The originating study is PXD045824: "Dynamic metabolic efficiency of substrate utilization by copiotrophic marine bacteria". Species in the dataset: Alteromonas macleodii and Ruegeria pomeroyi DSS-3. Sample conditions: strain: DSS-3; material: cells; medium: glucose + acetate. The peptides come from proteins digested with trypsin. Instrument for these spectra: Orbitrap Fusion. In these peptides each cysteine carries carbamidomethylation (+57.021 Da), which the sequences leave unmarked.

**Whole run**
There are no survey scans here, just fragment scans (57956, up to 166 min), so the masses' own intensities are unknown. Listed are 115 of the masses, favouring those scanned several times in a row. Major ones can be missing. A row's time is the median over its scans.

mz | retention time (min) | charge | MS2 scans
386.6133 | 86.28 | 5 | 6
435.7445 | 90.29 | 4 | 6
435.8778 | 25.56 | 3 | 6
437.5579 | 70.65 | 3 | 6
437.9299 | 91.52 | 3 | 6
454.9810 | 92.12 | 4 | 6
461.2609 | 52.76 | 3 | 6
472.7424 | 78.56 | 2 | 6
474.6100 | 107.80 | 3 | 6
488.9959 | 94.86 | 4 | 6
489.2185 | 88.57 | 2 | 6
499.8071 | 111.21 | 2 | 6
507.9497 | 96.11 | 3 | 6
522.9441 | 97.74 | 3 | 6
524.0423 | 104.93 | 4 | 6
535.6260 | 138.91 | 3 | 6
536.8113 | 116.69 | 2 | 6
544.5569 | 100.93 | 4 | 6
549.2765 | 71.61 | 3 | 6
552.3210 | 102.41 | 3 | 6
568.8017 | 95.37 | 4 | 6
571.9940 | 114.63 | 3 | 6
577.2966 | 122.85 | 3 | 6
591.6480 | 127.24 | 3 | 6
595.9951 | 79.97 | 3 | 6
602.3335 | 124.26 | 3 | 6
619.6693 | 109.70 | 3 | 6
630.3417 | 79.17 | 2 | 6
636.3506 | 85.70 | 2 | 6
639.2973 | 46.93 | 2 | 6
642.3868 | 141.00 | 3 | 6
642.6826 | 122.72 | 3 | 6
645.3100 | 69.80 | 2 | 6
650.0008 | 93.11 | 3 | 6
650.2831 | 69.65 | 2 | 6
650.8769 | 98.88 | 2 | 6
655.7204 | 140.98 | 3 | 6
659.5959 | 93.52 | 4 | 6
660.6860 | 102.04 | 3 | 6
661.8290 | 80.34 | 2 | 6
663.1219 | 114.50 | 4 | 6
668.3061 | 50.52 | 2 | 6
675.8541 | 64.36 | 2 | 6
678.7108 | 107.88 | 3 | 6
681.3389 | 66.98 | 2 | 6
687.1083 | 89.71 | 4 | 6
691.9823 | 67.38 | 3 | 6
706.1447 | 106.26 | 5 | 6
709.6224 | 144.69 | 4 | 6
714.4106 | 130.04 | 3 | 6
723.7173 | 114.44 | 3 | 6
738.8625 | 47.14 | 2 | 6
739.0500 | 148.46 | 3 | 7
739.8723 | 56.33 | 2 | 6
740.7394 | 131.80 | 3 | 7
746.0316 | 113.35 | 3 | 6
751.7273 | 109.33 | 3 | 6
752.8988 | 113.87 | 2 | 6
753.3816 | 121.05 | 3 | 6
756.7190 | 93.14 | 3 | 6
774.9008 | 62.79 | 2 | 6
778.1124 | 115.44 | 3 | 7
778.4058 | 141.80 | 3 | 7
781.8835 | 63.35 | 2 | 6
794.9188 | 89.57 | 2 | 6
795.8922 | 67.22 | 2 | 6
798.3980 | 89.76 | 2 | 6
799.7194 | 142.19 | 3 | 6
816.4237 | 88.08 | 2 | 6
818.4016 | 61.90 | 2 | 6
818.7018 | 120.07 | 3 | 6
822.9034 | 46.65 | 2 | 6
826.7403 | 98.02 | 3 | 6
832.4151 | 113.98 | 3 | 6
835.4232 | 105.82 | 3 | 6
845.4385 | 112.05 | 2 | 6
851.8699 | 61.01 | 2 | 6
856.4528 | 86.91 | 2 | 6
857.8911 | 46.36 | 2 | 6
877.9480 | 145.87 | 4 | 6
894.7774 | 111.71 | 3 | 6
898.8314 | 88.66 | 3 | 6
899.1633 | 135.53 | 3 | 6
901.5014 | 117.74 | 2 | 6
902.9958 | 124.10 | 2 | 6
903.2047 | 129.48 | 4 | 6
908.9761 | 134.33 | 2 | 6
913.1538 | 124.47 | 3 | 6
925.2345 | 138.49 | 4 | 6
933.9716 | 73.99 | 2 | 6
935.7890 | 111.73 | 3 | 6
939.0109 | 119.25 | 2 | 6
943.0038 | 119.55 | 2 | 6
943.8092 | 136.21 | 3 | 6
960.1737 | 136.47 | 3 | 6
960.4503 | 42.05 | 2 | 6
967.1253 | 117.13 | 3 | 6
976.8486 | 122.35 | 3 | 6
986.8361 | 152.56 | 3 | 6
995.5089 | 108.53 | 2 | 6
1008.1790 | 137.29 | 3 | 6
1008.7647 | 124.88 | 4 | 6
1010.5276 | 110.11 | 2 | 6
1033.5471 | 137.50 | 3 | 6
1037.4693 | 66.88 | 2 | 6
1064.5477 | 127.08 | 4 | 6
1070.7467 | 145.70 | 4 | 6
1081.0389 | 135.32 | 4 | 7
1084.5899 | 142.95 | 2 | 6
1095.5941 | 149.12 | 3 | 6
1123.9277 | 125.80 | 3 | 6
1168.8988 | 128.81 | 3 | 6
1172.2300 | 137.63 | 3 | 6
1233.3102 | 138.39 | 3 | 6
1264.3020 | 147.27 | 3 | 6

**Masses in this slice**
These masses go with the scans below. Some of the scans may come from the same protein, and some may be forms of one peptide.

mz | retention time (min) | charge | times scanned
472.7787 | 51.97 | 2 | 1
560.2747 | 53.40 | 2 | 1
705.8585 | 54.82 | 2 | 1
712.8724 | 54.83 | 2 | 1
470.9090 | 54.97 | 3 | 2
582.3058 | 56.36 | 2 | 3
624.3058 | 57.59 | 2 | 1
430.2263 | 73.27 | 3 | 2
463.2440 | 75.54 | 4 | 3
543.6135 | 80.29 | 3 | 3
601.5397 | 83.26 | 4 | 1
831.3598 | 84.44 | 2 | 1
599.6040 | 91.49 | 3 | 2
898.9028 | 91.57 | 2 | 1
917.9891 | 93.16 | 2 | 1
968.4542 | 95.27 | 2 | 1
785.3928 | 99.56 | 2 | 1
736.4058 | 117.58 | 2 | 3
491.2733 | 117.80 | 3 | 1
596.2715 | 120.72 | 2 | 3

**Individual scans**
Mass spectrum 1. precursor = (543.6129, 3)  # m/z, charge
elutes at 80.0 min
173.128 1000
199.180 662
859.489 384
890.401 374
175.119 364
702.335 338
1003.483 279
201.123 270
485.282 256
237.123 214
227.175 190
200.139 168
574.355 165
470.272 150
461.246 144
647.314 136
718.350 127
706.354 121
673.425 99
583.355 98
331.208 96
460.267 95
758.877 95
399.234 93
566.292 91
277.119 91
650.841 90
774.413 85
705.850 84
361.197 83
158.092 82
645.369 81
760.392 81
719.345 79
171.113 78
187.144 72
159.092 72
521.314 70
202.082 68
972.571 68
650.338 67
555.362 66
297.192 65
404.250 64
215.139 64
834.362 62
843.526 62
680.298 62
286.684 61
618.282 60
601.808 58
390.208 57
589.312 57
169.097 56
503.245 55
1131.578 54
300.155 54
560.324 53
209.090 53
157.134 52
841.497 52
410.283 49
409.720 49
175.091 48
Fragment assignments: 175.12 = y1; 361.20 = y2; 460.27 = y3; 589.31 = y4; 718.35 = y5; 890.40 = y7; 1003.48 = y8; 1131.58 = y9; 566.29 = y9²⁺; 601.81 = y10²⁺; 650.34 = y11²⁺; 201.12 = b2; 158.09 = y1-NH3; 705.85 = y12-H2O²⁺; 719.35 = b13-NH3²⁺; 173.13 = a2; 297.19 = int(PAK); 159.09 = immonium W; 650.84 = y11²⁺ 13C; 706.35 = y12-H2O²⁺ 13C
Top candidate: SIEPAKLGDEEVWR
Certainty: 99%
Further peaks fit a co-eluting peptide: RIEALTGQAAFDHLSQEGAR/4 at m/z 543.28, with 399.23 = b3; 470.27 = b4; 583.36 = b5; 647.31 = y6; 760.39 = y7

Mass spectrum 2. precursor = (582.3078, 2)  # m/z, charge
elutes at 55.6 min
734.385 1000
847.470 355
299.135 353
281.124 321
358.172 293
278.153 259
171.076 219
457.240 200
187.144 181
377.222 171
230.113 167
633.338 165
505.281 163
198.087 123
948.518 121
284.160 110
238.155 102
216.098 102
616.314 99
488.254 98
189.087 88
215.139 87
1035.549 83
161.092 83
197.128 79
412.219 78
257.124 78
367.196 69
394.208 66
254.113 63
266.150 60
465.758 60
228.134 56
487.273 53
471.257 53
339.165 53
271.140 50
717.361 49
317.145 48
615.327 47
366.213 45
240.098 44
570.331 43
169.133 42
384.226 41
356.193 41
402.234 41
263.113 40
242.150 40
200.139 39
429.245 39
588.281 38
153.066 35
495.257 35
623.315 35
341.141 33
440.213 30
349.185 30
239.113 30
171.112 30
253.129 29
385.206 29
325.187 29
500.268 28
Fragment assignments: 278.15 = y2; 377.22 = y3; 505.28 = y4; 633.34 = y5; 734.39 = y6; 847.47 = y7; 948.52 = y8; 1035.55 = y9; 216.10 = b3; 317.15 = b4; 487.27 = y4-H2O; 488.25 = y4-NH3; 616.31 = y5-NH3; 717.36 = y6-NH3; 465.76 = y8-H2O²⁺; 198.09 = b3-H2O; 299.14 = b4-H2O; 412.22 = b5-H2O; 161.09 = int(ST-CO); 171.08 = int(ST-H2O); 187.14 = int(TI-CO); 189.09 = int(ST); 197.13 = int(TI-H2O); 200.14 = int(QV-CO); 215.14 = int(TI); 228.13 = int(QV); 230.11 = int(TQ); 257.12 = int(QQ); 356.19 = int(QQV); 358.17 = int(TQQ); 457.24 = int(TQQV); 471.26 = int(ITQQ)
Top candidate: GASTITQQVMK
Certainty: 99%

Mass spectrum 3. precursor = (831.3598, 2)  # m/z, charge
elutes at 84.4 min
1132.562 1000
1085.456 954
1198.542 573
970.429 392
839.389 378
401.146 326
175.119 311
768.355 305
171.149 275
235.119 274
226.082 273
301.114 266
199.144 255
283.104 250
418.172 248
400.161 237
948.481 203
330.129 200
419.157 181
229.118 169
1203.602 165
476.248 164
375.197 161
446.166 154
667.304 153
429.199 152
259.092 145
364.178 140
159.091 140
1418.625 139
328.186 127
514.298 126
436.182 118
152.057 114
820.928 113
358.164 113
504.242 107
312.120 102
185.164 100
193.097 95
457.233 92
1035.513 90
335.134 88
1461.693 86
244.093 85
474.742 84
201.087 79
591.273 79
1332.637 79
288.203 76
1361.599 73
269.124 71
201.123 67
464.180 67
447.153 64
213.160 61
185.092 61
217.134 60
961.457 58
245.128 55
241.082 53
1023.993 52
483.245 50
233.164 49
Fragment assignments: 175.12 = y1; 375.20 = y3; 504.24 = y4; 667.30 = y5; 768.36 = y6; 839.39 = y7; 970.43 = y8; 1085.46 = y9; 1198.54 = y10; 1361.60 = y11; 1418.63 = y12; 244.09 = b2; 301.11 = b3; 464.18 = b4; 226.08 = b2-H2O; 283.10 = b3-H2O; 446.17 = b4-H2O; 447.15 = b4-NH3; 436.18 = a4; 201.09 = int(EA); 201.12 = int(ID-CO); 229.12 = int(ID); 312.12 = int(EAE-H2O); 330.13 = int(EAE); 335.13 = int(NGY); 419.16 = int(DMAT)
Top candidate: ENGYIDMATYEAER
Certainty: 99%
Further peaks fit a co-eluting peptide: VVEEAPSPFLDEATR/2 at m/z 830.41, with 199.14 = b2; 328.19 = b3; 457.23 = b4; 476.25 = y4; 591.27 = y5; 948.48 = y8; 1035.51 = y9; 1132.56 = y10; 1203.60 = y11; 1332.64 = y12; 1461.69 = y13

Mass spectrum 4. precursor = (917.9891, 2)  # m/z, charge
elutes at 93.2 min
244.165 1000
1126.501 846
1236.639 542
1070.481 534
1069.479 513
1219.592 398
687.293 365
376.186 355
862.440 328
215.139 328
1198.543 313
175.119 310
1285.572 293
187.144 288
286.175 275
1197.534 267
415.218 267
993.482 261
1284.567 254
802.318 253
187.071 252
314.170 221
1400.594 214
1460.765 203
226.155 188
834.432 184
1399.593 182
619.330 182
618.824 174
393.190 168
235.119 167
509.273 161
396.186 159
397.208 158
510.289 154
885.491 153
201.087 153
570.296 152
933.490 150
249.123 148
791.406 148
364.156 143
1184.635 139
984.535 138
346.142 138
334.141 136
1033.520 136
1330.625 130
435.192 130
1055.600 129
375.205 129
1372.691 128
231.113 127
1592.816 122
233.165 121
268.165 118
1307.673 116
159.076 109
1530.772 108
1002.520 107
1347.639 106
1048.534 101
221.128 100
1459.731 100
Fragment assignments: 244.17 = y2; 375.21 = y3; 1002.52 = y10; 570.30 = y11²⁺; 1236.64 = y12; 618.82 = y12²⁺; 1307.67 = y13; 215.14 = b2; 286.18 = b3; 415.22 = b4; 1033.52 = b10; 1460.77 = b15; 226.16 = y2-H2O; 268.17 = b3-H2O; 397.21 = b4-H2O; 510.29 = b5-H2O; 187.14 = a2; 314.17 = int(LAE); 619.33 = y12²⁺ 13C
Top candidate: TLAELAPHEAATLAAMPK
Certainty: 99%
Further peaks fit a co-eluting peptide: GEFTDSAGPGIDMYSMR/2 at m/z 917.39, with 175.12 = y1; 187.07 = b2; 334.14 = b3; 393.19 = y3; 687.29 = y5; 802.32 = y6; 1069.48 = y9; 1126.50 = y10; 1197.53 = y11; 1284.57 = y12; 1399.59 = y13

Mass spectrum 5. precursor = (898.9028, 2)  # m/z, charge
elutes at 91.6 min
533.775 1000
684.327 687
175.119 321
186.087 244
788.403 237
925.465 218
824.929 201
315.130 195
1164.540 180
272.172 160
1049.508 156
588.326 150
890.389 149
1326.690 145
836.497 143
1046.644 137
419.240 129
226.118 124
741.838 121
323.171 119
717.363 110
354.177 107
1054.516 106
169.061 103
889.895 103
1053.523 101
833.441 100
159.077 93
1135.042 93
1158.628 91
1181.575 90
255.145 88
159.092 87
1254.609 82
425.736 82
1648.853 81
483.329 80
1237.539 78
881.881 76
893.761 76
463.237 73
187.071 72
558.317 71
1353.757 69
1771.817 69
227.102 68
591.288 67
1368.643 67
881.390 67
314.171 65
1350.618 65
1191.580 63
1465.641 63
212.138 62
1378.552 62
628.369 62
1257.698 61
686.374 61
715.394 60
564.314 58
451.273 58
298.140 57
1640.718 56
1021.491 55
Fragment assignments: 175.12 = y1; 272.17 = y2; 419.24 = y3; 533.78 = y8²⁺; 1181.58 = y9; 591.29 = y9²⁺; 684.33 = y10²⁺; 741.84 = y11²⁺; 186.09 = b2; 315.13 = b3; 255.15 = y2-NH3; 558.32 = y4-NH3; 686.37 = y5-NH3; 833.44 = y6-NH3; 1049.51 = y8-NH3; 1164.54 = y9-NH3; 1350.62 = y10-NH3; 1465.64 = y11-NH3; 169.06 = b2-NH3; 889.90 = parent-H2O²⁺; 890.39 = parent-NH3²⁺; 159.09 = immonium W
Top candidate: GQEDWDSEFQRFPR
Certainty: 99%
Further peaks fit a co-eluting peptide: DAQLANDRVAAENFQQHAEHYLR/3 at m/z 899.44, with 187.07 = b2; 588.33 = y4; 717.36 = y5; 788.40 = y6; 925.47 = y7; 1053.52 = y8; 1254.61 = b12; 1368.64 = b13

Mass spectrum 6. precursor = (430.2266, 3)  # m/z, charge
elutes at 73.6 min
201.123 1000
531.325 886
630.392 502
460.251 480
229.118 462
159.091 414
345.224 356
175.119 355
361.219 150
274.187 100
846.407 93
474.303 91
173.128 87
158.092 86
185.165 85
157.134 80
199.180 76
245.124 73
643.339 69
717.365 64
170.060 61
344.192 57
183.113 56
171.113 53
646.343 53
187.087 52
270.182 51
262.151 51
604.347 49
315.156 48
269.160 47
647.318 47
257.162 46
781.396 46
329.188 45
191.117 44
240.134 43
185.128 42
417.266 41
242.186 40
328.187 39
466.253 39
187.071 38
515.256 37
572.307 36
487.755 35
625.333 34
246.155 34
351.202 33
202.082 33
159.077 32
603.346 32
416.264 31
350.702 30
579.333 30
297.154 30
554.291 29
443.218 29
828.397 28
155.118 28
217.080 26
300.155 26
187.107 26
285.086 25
Fragment assignments: 175.12 = y1; 274.19 = y2; 345.22 = y3; 460.25 = y4; 717.37 = y6; 846.41 = y7; 487.76 = y8²⁺; 202.08 = b3; 572.31 = b6; 643.34 = b7; 158.09 = y1-NH3; 257.16 = y2-NH3; 315.16 = y5-NH3²⁺; 828.40 = y7-H2O; 297.15 = b4-H2O; 554.29 = b6-H2O; 625.33 = b7-H2O; 159.09 = immonium W
Top candidate: GGSLKEAWDAVR
Certainty: 99%
Further peaks fit a co-eluting peptide: DLVGIVSR/2 at m/z 429.76, with 229.12 = b2; 262.15 = y2; 328.19 = b3; 361.22 = y3; 474.30 = y4; 531.33 = y5; 630.39 = y6

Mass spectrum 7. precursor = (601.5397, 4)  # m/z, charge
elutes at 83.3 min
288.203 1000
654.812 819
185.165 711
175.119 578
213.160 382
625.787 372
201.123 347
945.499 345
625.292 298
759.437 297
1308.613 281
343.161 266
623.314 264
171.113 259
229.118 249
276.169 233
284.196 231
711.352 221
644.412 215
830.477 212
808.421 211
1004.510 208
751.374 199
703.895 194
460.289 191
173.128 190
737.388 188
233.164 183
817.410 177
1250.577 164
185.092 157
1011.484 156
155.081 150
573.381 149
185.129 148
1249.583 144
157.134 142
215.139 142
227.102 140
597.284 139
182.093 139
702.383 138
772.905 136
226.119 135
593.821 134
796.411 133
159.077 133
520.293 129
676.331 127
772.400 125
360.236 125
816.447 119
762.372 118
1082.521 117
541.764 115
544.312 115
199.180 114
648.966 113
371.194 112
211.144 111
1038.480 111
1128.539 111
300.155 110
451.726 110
Fragment assignments: 175.12 = y1; 288.20 = y2; 623.31 = y5; 751.37 = y6; 762.37 = y12-H2O²⁺; 182.09 = b2-H2O; 597.28 = parent-NH3⁴⁺
Top candidate: QAFISAEDKNFYTHQGYDLR
Certainty: 30%
Other possibilities: QAFISAEDKNFYTHQGYDIR, 30%
Leucine and isoleucine cannot be told apart here.
Further peaks fit a co-eluting peptide: LVAVLPEAGHDEGEVLR/3 at m/z 601.99, with 213.16 = b2; 284.20 = b3; 702.38 = y6; 817.41 = y7; 1011.48 = y9; 1082.52 = y10; 1308.61 = y12

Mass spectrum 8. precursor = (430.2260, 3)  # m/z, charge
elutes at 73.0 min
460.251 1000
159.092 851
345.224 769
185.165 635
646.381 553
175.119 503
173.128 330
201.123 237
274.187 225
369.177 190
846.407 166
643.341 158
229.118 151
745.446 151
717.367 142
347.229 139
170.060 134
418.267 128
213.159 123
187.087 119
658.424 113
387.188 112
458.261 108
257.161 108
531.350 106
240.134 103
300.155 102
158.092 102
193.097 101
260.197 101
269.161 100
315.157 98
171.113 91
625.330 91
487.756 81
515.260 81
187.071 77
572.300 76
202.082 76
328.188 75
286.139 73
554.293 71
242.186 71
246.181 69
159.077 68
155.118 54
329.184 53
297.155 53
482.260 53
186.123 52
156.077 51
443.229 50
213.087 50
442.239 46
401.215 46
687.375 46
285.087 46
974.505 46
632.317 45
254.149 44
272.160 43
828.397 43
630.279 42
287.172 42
Same precursor as scan 6. The peaks in common include that scan's b7, y1, y2, y3, y4, y6, y7 and y8²⁺.
Fragment assignments: 175.12 = y1; 274.19 = y2; 345.22 = y3; 460.25 = y4; 717.37 = y6; 846.41 = y7; 974.51 = y8; 487.76 = y8²⁺; 202.08 = b3; 572.30 = b6; 643.34 = b7; 158.09 = y1-NH3; 257.16 = y2-NH3; 442.24 = y4-H2O; 443.23 = y4-NH3; 315.16 = y5-NH3²⁺; 828.40 = y7-H2O; 297.16 = b4-H2O; 554.29 = b6-H2O; 625.33 = b7-H2O; 159.08 = int(DA-CO); 171.11 = int(AV); 173.13 = int(SL-CO); 187.07 = int(DA); 201.12 = int(SL); 242.19 = int(LK); 286.14 = int(DAV); 329.18 = int(KEA); 458.26 = int(SLKE); 515.26 = int(KEAW); 159.09 = immonium W
Top candidate: GGSLKEAWDAVR
Certainty: 99%
Further peaks fit a co-eluting peptide: LVDIASIK/2 at m/z 429.77, with 213.16 = b2; 260.20 = y2; 328.19 = b3; 347.23 = y3; 418.27 = y4; 531.35 = y5; 646.38 = y6; 745.45 = y7

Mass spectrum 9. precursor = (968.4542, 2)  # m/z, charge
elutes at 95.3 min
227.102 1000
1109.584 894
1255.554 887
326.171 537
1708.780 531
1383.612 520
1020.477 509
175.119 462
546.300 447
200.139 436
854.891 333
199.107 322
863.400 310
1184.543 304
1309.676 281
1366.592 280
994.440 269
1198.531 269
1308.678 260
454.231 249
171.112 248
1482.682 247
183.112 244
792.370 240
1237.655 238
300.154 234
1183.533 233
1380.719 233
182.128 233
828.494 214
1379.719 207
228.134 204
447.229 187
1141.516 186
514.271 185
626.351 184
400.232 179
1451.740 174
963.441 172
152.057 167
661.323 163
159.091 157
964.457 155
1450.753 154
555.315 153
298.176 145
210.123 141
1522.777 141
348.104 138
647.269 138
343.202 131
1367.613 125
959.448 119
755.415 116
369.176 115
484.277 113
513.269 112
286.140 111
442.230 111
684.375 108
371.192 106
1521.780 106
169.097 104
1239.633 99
Fragment assignments: 175.12 = y1; 447.23 = y4; 546.30 = y5; 661.32 = y6; 792.37 = y7; 863.40 = y8; 994.44 = y9; 1141.52 = y10; 1198.53 = y11; 1255.55 = y12; 1383.61 = y13; 1482.68 = y14; 1708.78 = y16; 854.89 = y16²⁺; 228.13 = b2; 454.23 = b4; 1366.59 = y13-NH3; 210.12 = b2-H2O; 200.14 = a2; 959.45 = parent-H2O²⁺; 326.17 = int(VPE)
Top candidate: QVPEVQGGFMAMDVNTGR
Certainty: 98%
Further peaks fit a co-eluting peptide: AVEIAAAAQPAWAAVNPQR/2 at m/z 967.51, with 171.11 = b2; 300.15 = b3; 400.23 = y3; 484.28 = b5; 514.27 = y4; 555.32 = b6; 626.35 = b7; 684.38 = y6; 755.42 = y7; 1109.58 = y10; 1308.68 = y12; 1379.72 = y13; 1450.75 = y14; 1521.78 = y15

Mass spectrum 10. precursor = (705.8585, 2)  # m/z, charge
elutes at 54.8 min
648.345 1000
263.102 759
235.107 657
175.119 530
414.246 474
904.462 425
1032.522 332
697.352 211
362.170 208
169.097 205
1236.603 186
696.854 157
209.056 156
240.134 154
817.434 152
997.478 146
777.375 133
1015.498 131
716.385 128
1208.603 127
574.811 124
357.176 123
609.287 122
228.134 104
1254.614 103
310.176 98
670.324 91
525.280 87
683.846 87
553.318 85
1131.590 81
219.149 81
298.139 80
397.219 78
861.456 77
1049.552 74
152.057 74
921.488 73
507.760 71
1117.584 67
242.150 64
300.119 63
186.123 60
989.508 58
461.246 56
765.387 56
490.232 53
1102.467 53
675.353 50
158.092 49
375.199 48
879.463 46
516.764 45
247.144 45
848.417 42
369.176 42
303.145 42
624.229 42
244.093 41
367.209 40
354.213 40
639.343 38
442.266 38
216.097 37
Fragment assignments: 175.12 = y1; 414.25 = y4; 367.21 = y6²⁺; 921.49 = y8; 461.25 = y8²⁺; 1049.55 = y9; 525.28 = y9²⁺; 574.81 = y10²⁺; 648.35 = y11²⁺; 263.10 = b2; 362.17 = b3; 490.23 = b4; 997.48 = b8; 1236.60 = b11; 158.09 = y1-NH3; 397.22 = y4-NH3; 553.32 = y5-NH3; 716.39 = y6-NH3; 817.43 = y7-NH3; 904.46 = y8-NH3; 1032.52 = y9-NH3; 516.76 = y9-NH3²⁺; 1131.59 = y10-NH3; 639.34 = y11-H2O²⁺; 235.11 = a2; 1208.60 = a11; 696.85 = parent-H2O²⁺; 697.35 = parent-NH3²⁺; 169.10 = int(PA); 216.10 = int(QS); 219.15 = int(FV-CO); 228.13 = int(VQ); 240.13 = int(PAA); 247.14 = int(FV)
Top candidate: DFVQSTYRPAAR
Certainty: 99%

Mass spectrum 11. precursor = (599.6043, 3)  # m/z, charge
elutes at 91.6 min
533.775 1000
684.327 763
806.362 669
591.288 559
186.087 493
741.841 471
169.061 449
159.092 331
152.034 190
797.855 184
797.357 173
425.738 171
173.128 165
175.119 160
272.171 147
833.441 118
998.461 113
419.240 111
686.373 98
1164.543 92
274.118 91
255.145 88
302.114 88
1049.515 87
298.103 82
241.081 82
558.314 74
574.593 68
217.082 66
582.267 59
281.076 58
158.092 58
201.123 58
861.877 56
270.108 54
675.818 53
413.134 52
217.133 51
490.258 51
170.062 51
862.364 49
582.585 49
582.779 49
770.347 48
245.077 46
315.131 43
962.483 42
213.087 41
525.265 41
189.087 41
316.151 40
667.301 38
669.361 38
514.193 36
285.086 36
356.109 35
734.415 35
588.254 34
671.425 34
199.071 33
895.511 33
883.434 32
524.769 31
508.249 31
The same neutral mass as scan 5, at another charge and at about the same time. Recurring here: that scan's b3, y1, y2, y3, y8²⁺, y9²⁺, y10²⁺ and y11²⁺.
Fragment assignments: 175.12 = y1; 272.17 = y2; 419.24 = y3; 425.74 = y6²⁺; 490.26 = y7²⁺; 533.78 = y8²⁺; 591.29 = y9²⁺; 684.33 = y10²⁺; 741.84 = y11²⁺; 806.36 = y12²⁺; 186.09 = b2; 315.13 = b3; 255.15 = y2-NH3; 558.31 = y4-NH3; 686.37 = y5-NH3; 833.44 = y6-NH3; 962.48 = y7-NH3; 1049.52 = y8-NH3; 524.77 = y8-H2O²⁺; 525.27 = y8-NH3²⁺; 1164.54 = y9-NH3; 582.78 = y9-NH3²⁺; 675.82 = y10-NH3²⁺; 797.36 = y12-H2O²⁺; 797.86 = y12-NH3²⁺; 861.88 = y13-NH3²⁺; 169.06 = b2-NH3; 298.10 = b3-NH3; 413.13 = b4-NH3; 158.09 = a2; 189.09 = int(SE-CO); 199.07 = int(SE-H2O); 217.08 = int(SE); 245.08 = int(ED); 274.12 = int(DW-CO); 302.11 = int(DW); 159.09 = immonium W; 170.06 = b2-NH3 13C
Top candidate: GQEDWDSEFQRFPR
Certainty: 99%

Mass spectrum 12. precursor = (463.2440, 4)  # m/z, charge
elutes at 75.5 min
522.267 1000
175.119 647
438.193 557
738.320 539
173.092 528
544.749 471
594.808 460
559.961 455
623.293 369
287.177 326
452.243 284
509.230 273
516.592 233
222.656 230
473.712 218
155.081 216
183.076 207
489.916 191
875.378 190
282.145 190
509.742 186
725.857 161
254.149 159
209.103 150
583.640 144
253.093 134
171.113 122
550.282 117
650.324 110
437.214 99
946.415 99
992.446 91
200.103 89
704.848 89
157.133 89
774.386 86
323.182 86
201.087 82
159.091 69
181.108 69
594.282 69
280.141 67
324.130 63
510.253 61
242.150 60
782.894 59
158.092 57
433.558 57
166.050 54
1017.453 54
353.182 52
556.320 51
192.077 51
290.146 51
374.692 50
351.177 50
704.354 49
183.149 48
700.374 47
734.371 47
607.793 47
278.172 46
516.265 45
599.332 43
Fragment assignments: 175.12 = y1; 222.66 = y3²⁺; 287.18 = y4²⁺; 550.28 = y8²⁺; 607.79 = y9²⁺; 734.37 = y11²⁺; 489.92 = y11³⁺; 782.89 = y12²⁺; 522.27 = y12³⁺; 559.96 = y13³⁺; 583.64 = y14³⁺; 173.09 = b2; 158.09 = y1-NH3; 556.32 = y4-NH3; 278.17 = y4-H2O²⁺; 725.86 = y11-NH3²⁺; 774.39 = y12-NH3²⁺; 155.08 = b2-H2O
Top candidate: TALPPRDYFTDEIRR
Certainty: 99%

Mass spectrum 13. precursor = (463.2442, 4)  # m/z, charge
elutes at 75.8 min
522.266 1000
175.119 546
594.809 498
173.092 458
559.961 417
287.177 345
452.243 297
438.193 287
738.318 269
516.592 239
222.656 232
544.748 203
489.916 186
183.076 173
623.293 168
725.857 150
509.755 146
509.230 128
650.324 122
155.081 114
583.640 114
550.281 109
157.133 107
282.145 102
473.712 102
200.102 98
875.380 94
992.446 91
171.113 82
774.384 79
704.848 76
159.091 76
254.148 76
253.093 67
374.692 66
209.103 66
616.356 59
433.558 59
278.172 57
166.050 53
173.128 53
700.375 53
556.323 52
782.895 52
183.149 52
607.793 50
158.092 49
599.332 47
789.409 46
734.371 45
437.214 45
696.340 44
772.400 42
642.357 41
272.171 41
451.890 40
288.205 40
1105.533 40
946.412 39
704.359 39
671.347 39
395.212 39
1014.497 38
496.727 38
Same precursor as scan 12 and at about the same time. The peaks in common include that scan's y8²⁺, y9²⁺, y11²⁺, y11³⁺, y12²⁺, y12³⁺, y13³⁺ and y14³⁺.
Fragment assignments: 175.12 = y1; 222.66 = y3²⁺; 287.18 = y4²⁺; 395.21 = y6²⁺; 550.28 = y8²⁺; 607.79 = y9²⁺; 734.37 = y11²⁺; 489.92 = y11³⁺; 782.90 = y12²⁺; 522.27 = y12³⁺; 559.96 = y13³⁺; 583.64 = y14³⁺; 173.09 = b2; 158.09 = y1-NH3; 556.32 = y4-NH3; 278.17 = y4-H2O²⁺; 671.35 = y5-NH3; 772.40 = y6-NH3; 725.86 = y11-NH3²⁺; 774.38 = y12-NH3²⁺; 155.08 = b2-H2O
Top candidate: TALPPRDYFTDEIRR
Certainty: 99%

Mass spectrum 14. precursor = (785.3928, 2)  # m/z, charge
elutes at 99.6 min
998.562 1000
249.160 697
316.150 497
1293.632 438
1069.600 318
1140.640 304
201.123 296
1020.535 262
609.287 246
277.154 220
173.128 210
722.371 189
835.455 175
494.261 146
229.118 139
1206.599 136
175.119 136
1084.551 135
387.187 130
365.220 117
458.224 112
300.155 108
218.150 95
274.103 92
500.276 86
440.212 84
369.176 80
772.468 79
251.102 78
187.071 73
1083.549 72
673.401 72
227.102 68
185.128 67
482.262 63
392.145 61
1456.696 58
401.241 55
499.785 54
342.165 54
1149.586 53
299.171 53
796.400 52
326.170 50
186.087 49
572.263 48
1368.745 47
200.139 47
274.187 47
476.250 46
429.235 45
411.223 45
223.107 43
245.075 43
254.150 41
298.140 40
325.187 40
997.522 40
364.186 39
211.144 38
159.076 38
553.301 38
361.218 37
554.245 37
Fragment assignments: 218.15 = y2; 365.22 = y3; 494.26 = y4; 609.29 = y5; 722.37 = y6; 835.46 = y7; 482.26 = y8²⁺; 1020.54 = y9; 1149.59 = y10; 1206.60 = y11; 1293.63 = y12; 1456.70 = y13; 277.15 = b2; 364.19 = b3; 200.14 = y2-H2O; 201.12 = y2-NH3; 476.25 = y4-H2O; 249.16 = a2; 274.10 = int(SGE); 299.17 = int(GQL); 392.15 = int(DEF)
Top candidate: IYSGEGQLIDEFAK
Certainty: 99%

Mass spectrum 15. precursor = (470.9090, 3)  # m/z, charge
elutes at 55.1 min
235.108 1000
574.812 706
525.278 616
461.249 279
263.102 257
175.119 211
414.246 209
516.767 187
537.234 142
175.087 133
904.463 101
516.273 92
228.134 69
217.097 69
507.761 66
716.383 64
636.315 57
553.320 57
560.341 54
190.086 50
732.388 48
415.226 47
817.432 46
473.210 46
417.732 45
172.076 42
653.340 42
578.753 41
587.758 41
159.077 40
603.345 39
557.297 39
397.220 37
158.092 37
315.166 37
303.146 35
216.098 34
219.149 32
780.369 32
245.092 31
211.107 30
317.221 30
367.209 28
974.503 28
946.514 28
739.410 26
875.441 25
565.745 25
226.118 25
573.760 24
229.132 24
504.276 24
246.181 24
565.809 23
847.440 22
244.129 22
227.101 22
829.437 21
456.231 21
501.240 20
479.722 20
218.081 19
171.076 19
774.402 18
The same neutral mass as scan 10, in a different charge state and at about the same time. Shared peaks include scan 10's b2, y1, y4, y6²⁺, y8²⁺, y9²⁺ and y10²⁺.
Fragment assignments: 175.12 = y1; 414.25 = y4; 367.21 = y6²⁺; 417.73 = y7²⁺; 461.25 = y8²⁺; 525.28 = y9²⁺; 574.81 = y10²⁺; 263.10 = b2; 158.09 = y1-NH3; 229.13 = y2-NH3; 397.22 = y4-NH3; 553.32 = y5-NH3; 716.38 = y6-NH3; 817.43 = y7-NH3; 904.46 = y8-NH3; 516.27 = y9-H2O²⁺; 516.77 = y9-NH3²⁺; 565.81 = y10-H2O²⁺; 245.09 = b2-H2O; 235.11 = a2; 216.10 = int(QS); 228.13 = int(VQ); 315.17 = int(VQS)
Top candidate: DFVQSTYRPAAR
Certainty: 99%

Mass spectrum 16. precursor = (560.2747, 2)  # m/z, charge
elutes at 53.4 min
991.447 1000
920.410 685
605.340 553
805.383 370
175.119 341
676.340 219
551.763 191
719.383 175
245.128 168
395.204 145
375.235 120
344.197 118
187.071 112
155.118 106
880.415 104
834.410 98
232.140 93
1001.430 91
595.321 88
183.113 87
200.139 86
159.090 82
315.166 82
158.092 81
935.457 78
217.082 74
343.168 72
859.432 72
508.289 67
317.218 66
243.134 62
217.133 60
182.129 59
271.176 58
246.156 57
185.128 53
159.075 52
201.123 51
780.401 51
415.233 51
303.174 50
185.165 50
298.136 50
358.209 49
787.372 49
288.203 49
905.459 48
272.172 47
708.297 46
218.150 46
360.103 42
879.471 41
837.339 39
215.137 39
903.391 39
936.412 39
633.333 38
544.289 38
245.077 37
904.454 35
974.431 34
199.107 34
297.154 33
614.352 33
Fragment assignments: 175.12 = y1; 288.20 = y2; 375.24 = y3; 676.34 = y5; 805.38 = y6; 920.41 = y7; 991.45 = y8; 200.14 = b2; 315.17 = b3; 158.09 = y1-NH3; 271.18 = y2-NH3; 358.21 = y3-NH3; 544.29 = y4-NH3; 787.37 = y6-H2O; 903.39 = y7-NH3; 182.13 = b2-H2O; 183.11 = b2-NH3; 297.15 = b3-H2O; 298.14 = b3-NH3; 551.76 = parent-NH3²⁺; 201.12 = int(SL); 217.08 = int(DE-CO); 245.08 = int(DE); 360.10 = int(DED); 159.09 = immonium W
Top candidate: KADEDWSLR
Certainty: 99%
Further peaks fit a co-eluting peptide: ADTDNPLYGR/2 at m/z 561.26, with 187.07 = b2; 232.14 = y2; 395.20 = y3; 508.29 = y4; 605.34 = y5; 719.38 = y6; 834.41 = y7; 935.46 = y8

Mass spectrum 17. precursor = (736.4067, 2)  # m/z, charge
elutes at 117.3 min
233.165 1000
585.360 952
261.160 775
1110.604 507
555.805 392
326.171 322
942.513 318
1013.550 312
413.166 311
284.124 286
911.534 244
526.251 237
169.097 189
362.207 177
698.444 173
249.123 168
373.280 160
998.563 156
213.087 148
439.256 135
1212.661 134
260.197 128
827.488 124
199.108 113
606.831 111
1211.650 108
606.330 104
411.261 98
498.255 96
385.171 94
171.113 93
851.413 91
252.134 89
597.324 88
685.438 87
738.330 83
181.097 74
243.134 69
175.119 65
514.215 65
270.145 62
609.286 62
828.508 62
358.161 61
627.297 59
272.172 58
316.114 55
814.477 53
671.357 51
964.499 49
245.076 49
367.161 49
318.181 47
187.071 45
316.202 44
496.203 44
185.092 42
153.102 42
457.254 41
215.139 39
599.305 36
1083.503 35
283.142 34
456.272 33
Fragment assignments: 260.20 = y2; 373.28 = y3; 585.36 = y5; 698.44 = y6; 827.49 = y7; 942.51 = y8; 1013.55 = y9; 1110.60 = y10; 555.81 = y10²⁺; 1211.65 = y11; 606.33 = y11²⁺; 261.16 = b2; 362.21 = b3; 597.32 = y11-H2O²⁺; 233.17 = a2; 169.10 = int(PA); 171.11 = int(TP-CO); 181.10 = int(TP-H2O); 185.09 = int(PD-CO); 187.07 = int(AD); 199.11 = int(TP); 213.09 = int(PD); 215.14 = int(EI-CO); 243.13 = int(EI); 245.08 = int(DE); 249.12 = int(FT); 252.13 = int(TPA-H2O); 270.15 = int(TPA); 284.12 = int(PAD); 316.11 = int(ADE); 326.17 = int(IPD); 358.16 = int(DEI); 385.17 = int(TPAD); 413.17 = int(PADE); 439.26 = int(IPDL); 526.25 = int(PADEI); 606.83 = y11²⁺ 13C; 1212.66 = y11 13C
Top candidate: LFTPADEIPDLIK
Certainty: 99%

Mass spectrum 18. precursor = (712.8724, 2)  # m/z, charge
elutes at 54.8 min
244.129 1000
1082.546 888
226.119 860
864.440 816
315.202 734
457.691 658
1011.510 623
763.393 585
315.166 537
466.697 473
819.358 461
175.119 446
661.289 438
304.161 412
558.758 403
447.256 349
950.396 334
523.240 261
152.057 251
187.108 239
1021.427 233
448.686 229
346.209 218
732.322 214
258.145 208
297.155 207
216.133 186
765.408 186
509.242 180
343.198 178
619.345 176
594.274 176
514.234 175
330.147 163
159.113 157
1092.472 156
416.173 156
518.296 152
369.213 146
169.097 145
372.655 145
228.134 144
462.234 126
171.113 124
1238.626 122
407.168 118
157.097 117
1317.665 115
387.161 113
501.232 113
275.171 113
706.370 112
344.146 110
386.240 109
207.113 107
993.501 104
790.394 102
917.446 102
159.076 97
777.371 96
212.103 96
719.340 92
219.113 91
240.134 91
Fragment assignments: 275.17 = y2; 346.21 = y3; 447.26 = y4; 518.30 = y5; 619.35 = y6; 706.37 = y7; 763.39 = y8; 864.44 = y9; 1011.51 = y10; 1082.55 = y11; 1238.63 = y13; 187.11 = b2; 244.13 = b3; 343.20 = b4; 258.15 = y2-NH3; 993.50 = y10-H2O; 169.10 = b2-H2O; 226.12 = b3-H2O; 159.11 = a2; 216.13 = a3; 315.20 = a4; 157.10 = int(GV); 159.08 = int(TG); 171.11 = int(VA); 219.11 = int(AF); 228.13 = int(GVA); 315.17 = int(SGVA)
Top candidate: VSGVAFTGSTATAQK
Certainty: 99%
Further peaks fit a co-eluting peptide: DRDYHGSTLAAMSAGGQDER/3 at m/z 712.98, with 175.12 = y1; 304.16 = y2; 387.16 = b3; 661.29 = y6; 732.32 = y7; 819.36 = y8; 950.40 = y9; 1092.47 = y11

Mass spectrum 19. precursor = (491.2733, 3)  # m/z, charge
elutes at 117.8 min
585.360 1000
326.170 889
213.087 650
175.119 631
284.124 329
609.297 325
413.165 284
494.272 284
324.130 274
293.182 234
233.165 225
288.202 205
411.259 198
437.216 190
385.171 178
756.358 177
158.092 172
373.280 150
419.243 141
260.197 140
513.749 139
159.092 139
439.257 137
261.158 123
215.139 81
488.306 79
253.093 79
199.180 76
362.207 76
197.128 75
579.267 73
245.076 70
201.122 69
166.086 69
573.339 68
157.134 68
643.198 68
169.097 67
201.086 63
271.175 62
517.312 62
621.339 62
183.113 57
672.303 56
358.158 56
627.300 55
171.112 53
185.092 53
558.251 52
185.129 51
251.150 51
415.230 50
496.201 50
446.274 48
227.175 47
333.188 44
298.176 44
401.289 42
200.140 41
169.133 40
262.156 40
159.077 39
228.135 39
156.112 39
The same neutral mass as scan 17, in a different charge state and at about the same time. Recurring here: scan 17's b2, b3, y2, y3 and y5.
Fragment assignments: 260.20 = y2; 373.28 = y3; 488.31 = y4; 585.36 = y5; 293.18 = y5²⁺; 261.16 = b2; 362.21 = b3; 756.36 = b7-H2O; 233.17 = a2; 284.12 = int(PAD); 326.17 = int(IPD); 358.16 = int(DEI); 385.17 = int(TPAD); 413.17 = int(PADE); 439.26 = int(IPDL)
Top candidate: LFTPADEIPDLIK
Certainty: 99%

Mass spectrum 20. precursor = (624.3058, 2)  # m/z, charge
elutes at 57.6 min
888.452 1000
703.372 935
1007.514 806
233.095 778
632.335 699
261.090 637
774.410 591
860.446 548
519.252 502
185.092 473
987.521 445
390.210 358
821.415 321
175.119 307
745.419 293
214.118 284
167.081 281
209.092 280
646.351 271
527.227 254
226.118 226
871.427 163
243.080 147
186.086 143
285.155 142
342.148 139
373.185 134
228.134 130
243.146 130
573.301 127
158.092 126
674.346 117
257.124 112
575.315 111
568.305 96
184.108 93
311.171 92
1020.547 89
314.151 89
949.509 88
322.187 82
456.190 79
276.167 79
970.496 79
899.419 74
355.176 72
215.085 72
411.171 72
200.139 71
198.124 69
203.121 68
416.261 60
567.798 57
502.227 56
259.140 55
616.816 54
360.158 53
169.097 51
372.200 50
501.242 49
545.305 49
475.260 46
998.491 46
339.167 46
Fragment assignments: 175.12 = y1; 276.17 = y2; 390.21 = y3; 519.25 = y4; 632.34 = y5; 703.37 = y6; 774.41 = y7; 888.45 = y8; 987.52 = y9; 261.09 = b2; 360.16 = b3; 158.09 = y1-NH3; 259.14 = y2-NH3; 372.20 = y3-H2O; 373.19 = y3-NH3; 501.24 = y4-H2O; 502.23 = y4-NH3; 871.43 = y8-NH3; 970.50 = y9-NH3; 243.08 = b2-H2O; 342.15 = b3-H2O; 456.19 = b4-H2O; 527.23 = b5-H2O; 233.10 = a2; 186.09 = int(NA); 214.12 = int(VN); 257.12 = int(NAA); 285.16 = int(VNA)
Top candidate: EMVNAAIENTR
Certainty: 99%

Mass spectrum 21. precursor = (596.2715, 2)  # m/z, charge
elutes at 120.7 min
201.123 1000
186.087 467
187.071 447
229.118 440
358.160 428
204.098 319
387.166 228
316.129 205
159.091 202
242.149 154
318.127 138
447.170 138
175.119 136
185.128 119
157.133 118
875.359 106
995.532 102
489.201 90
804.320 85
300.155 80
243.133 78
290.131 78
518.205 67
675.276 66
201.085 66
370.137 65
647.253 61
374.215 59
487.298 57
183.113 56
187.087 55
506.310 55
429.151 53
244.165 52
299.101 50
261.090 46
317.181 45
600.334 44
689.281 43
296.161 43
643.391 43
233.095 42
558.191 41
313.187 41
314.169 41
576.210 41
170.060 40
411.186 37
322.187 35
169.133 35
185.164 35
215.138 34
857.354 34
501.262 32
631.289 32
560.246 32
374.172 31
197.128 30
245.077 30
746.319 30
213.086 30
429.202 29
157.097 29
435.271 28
Fragment assignments: 204.10 = y2; 317.18 = y3; 229.12 = b2; 358.16 = b3; 489.20 = b4; 675.28 = b5; 804.32 = b6; 875.36 = b7; 186.09 = y2-H2O; 187.07 = y2-NH3; 300.16 = y3-NH3; 857.35 = b7-H2O; 201.12 = a2; 157.13 = int(AL-CO); 185.13 = int(AL); 201.09 = int(EA); 215.14 = int(LE-CO); 233.10 = int(EM-CO); 242.15 = int(LQ); 243.13 = int(LE); 261.09 = int(EM); 290.13 = int(MW-CO); 296.16 = int(EAL-H2O); 313.19 = int(ALQ); 314.17 = int(EAL); 316.13 = int(WE); 318.13 = int(MW); 374.17 = int(LEM); 387.17 = int(WEA); 447.17 = int(EMW); 518.21 = int(MWEA); 576.21 = int(EMWE); 159.09 = immonium W
Top candidate: DLEMWEALQG
Certainty: 99%

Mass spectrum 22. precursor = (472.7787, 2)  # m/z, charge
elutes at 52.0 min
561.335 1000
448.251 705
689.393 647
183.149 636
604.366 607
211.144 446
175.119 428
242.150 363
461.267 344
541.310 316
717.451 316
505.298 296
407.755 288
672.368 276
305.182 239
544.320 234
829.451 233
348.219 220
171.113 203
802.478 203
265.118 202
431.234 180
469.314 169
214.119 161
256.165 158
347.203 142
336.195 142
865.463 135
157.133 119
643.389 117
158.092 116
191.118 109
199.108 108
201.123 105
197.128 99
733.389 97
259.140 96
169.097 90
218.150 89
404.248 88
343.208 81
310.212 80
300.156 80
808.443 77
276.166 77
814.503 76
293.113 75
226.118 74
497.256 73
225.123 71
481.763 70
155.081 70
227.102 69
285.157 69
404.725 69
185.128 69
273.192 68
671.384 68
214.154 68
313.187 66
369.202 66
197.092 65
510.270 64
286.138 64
Fragment assignments: 175.12 = y1; 276.17 = y2; 347.20 = y3; 448.25 = y4; 561.34 = y5; 689.39 = y6; 802.48 = y7; 256.17 = b3; 158.09 = y1-NH3; 259.14 = y2-NH3; 671.38 = y6-H2O; 672.37 = y6-NH3; 336.20 = y6-H2O²⁺; 313.19 = int(ALQ)
Top candidate: AALQITATR
Certainty: 99%
Further peaks fit a co-eluting peptide: VNAIGPGPTLQGHR/3 at m/z 472.93, with 214.12 = b2; 285.16 = b3; 369.20 = y3; 497.26 = y4; 808.44 = y7; 865.46 = y8

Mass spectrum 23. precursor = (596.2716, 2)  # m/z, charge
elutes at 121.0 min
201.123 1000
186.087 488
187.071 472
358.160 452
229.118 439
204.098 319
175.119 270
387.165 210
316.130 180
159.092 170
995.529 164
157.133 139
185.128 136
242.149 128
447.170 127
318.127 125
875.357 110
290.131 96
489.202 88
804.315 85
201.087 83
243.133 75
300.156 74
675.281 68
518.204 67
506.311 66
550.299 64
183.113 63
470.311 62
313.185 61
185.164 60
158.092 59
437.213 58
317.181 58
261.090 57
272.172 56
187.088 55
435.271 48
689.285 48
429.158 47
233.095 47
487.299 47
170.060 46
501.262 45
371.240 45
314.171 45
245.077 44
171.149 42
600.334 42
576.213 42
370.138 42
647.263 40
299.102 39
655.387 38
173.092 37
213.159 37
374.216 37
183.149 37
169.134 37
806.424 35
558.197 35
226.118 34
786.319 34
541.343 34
The same precursor as scan 21 and at about the same time. Shared peaks include that scan's b2, b3, b4, b5, b6, b7, y2 and y3.
Fragment assignments: 204.10 = y2; 317.18 = y3; 229.12 = b2; 358.16 = b3; 489.20 = b4; 675.28 = b5; 804.32 = b6; 875.36 = b7; 186.09 = y2-H2O; 187.07 = y2-NH3; 300.16 = y3-NH3; 786.32 = b6-H2O; 201.12 = a2; 157.13 = int(AL-CO); 173.09 = int(EA-CO); 185.13 = int(AL); 201.09 = int(EA); 233.10 = int(EM-CO); 242.15 = int(LQ); 243.13 = int(LE); 261.09 = int(EM); 290.13 = int(MW-CO); 313.19 = int(ALQ); 314.17 = int(EAL); 316.13 = int(WE); 318.13 = int(MW); 387.17 = int(WEA); 429.16 = int(EMW-H2O); 447.17 = int(EMW); 518.20 = int(MWEA); 576.21 = int(EMWE); 159.09 = immonium W
Top candidate: DLEMWEALQG
Certainty: 99%

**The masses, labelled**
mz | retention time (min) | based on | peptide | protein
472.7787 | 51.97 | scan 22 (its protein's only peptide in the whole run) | AALQITATR | ribH-1 (rests on one peptide)
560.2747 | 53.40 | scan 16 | KADEDWSLR | mrca
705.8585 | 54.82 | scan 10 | DFVQSTYRPAAR | Metallo-beta-lactamase family protein (Q5LVL7)
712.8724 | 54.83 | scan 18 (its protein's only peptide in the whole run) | VSGVAFTGSTATAQK | putA (rests on one peptide)
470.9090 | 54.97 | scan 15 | DFVQSTYRPAAR | Metallo-beta-lactamase family protein (Q5LVL7)
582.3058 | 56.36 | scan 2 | GASTITQQVMK | mrca
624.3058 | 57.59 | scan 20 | EMVNAAIENTR | Metallo-beta-lactamase family protein (Q5LVL7)
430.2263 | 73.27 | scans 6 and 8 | GGSLKEAWDAVR | Metallo-beta-lactamase family protein (Q5LVL7)
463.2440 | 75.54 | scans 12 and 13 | TALPPRDYFTDEIRR | mrca
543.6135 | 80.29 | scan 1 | SIEPAKLGDEEVWR | mrca
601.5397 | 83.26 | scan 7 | QAFISAEDKNFYTHQGYDLR (only a guess) | mrca, if the peptide is right
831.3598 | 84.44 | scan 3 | ENGYIDMATYEAER | mrca
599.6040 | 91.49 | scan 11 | GQEDWDSEFQRFPR | Metallo-beta-lactamase family protein (Q5LVL7)
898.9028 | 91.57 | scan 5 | GQEDWDSEFQRFPR | Metallo-beta-lactamase family protein (Q5LVL7)
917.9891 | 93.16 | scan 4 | TLAELAPHEAATLAAMPK | mrca
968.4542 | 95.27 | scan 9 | QVPEVQGGFMAMDVNTGR | mrca
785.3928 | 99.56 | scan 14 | IYSGEGQLIDEFAK | mrca
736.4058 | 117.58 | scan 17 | LFTPADEIPDLIK | mrca
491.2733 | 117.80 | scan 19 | LFTPADEIPDLIK | mrca
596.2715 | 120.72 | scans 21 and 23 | DLEMWEALQG | Metallo-beta-lactamase family protein (Q5LVL7)

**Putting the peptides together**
- Scans 1, 2, 3, 4, 9, 12, 13, 14, 16, 17 and 19: 9 peptides of Penicillin-binding protein 1A (mrca, Q5LQA6). These scans cover residues 55-68, 72-84, 123-133, 193-210, 237-250, 267-281, 335-348 and 418-444 of its 828 residues. Scan 7 may belong here too.
- Scans 5, 6, 8, 10, 11, 15, 20, 21 and 23: 5 peptides of Metallo-beta-lactamase family protein (SPO0683, Q5LVL7). These scans cover residues 110-123, 227-249, 254-265 and 307-316 of its 316 residues.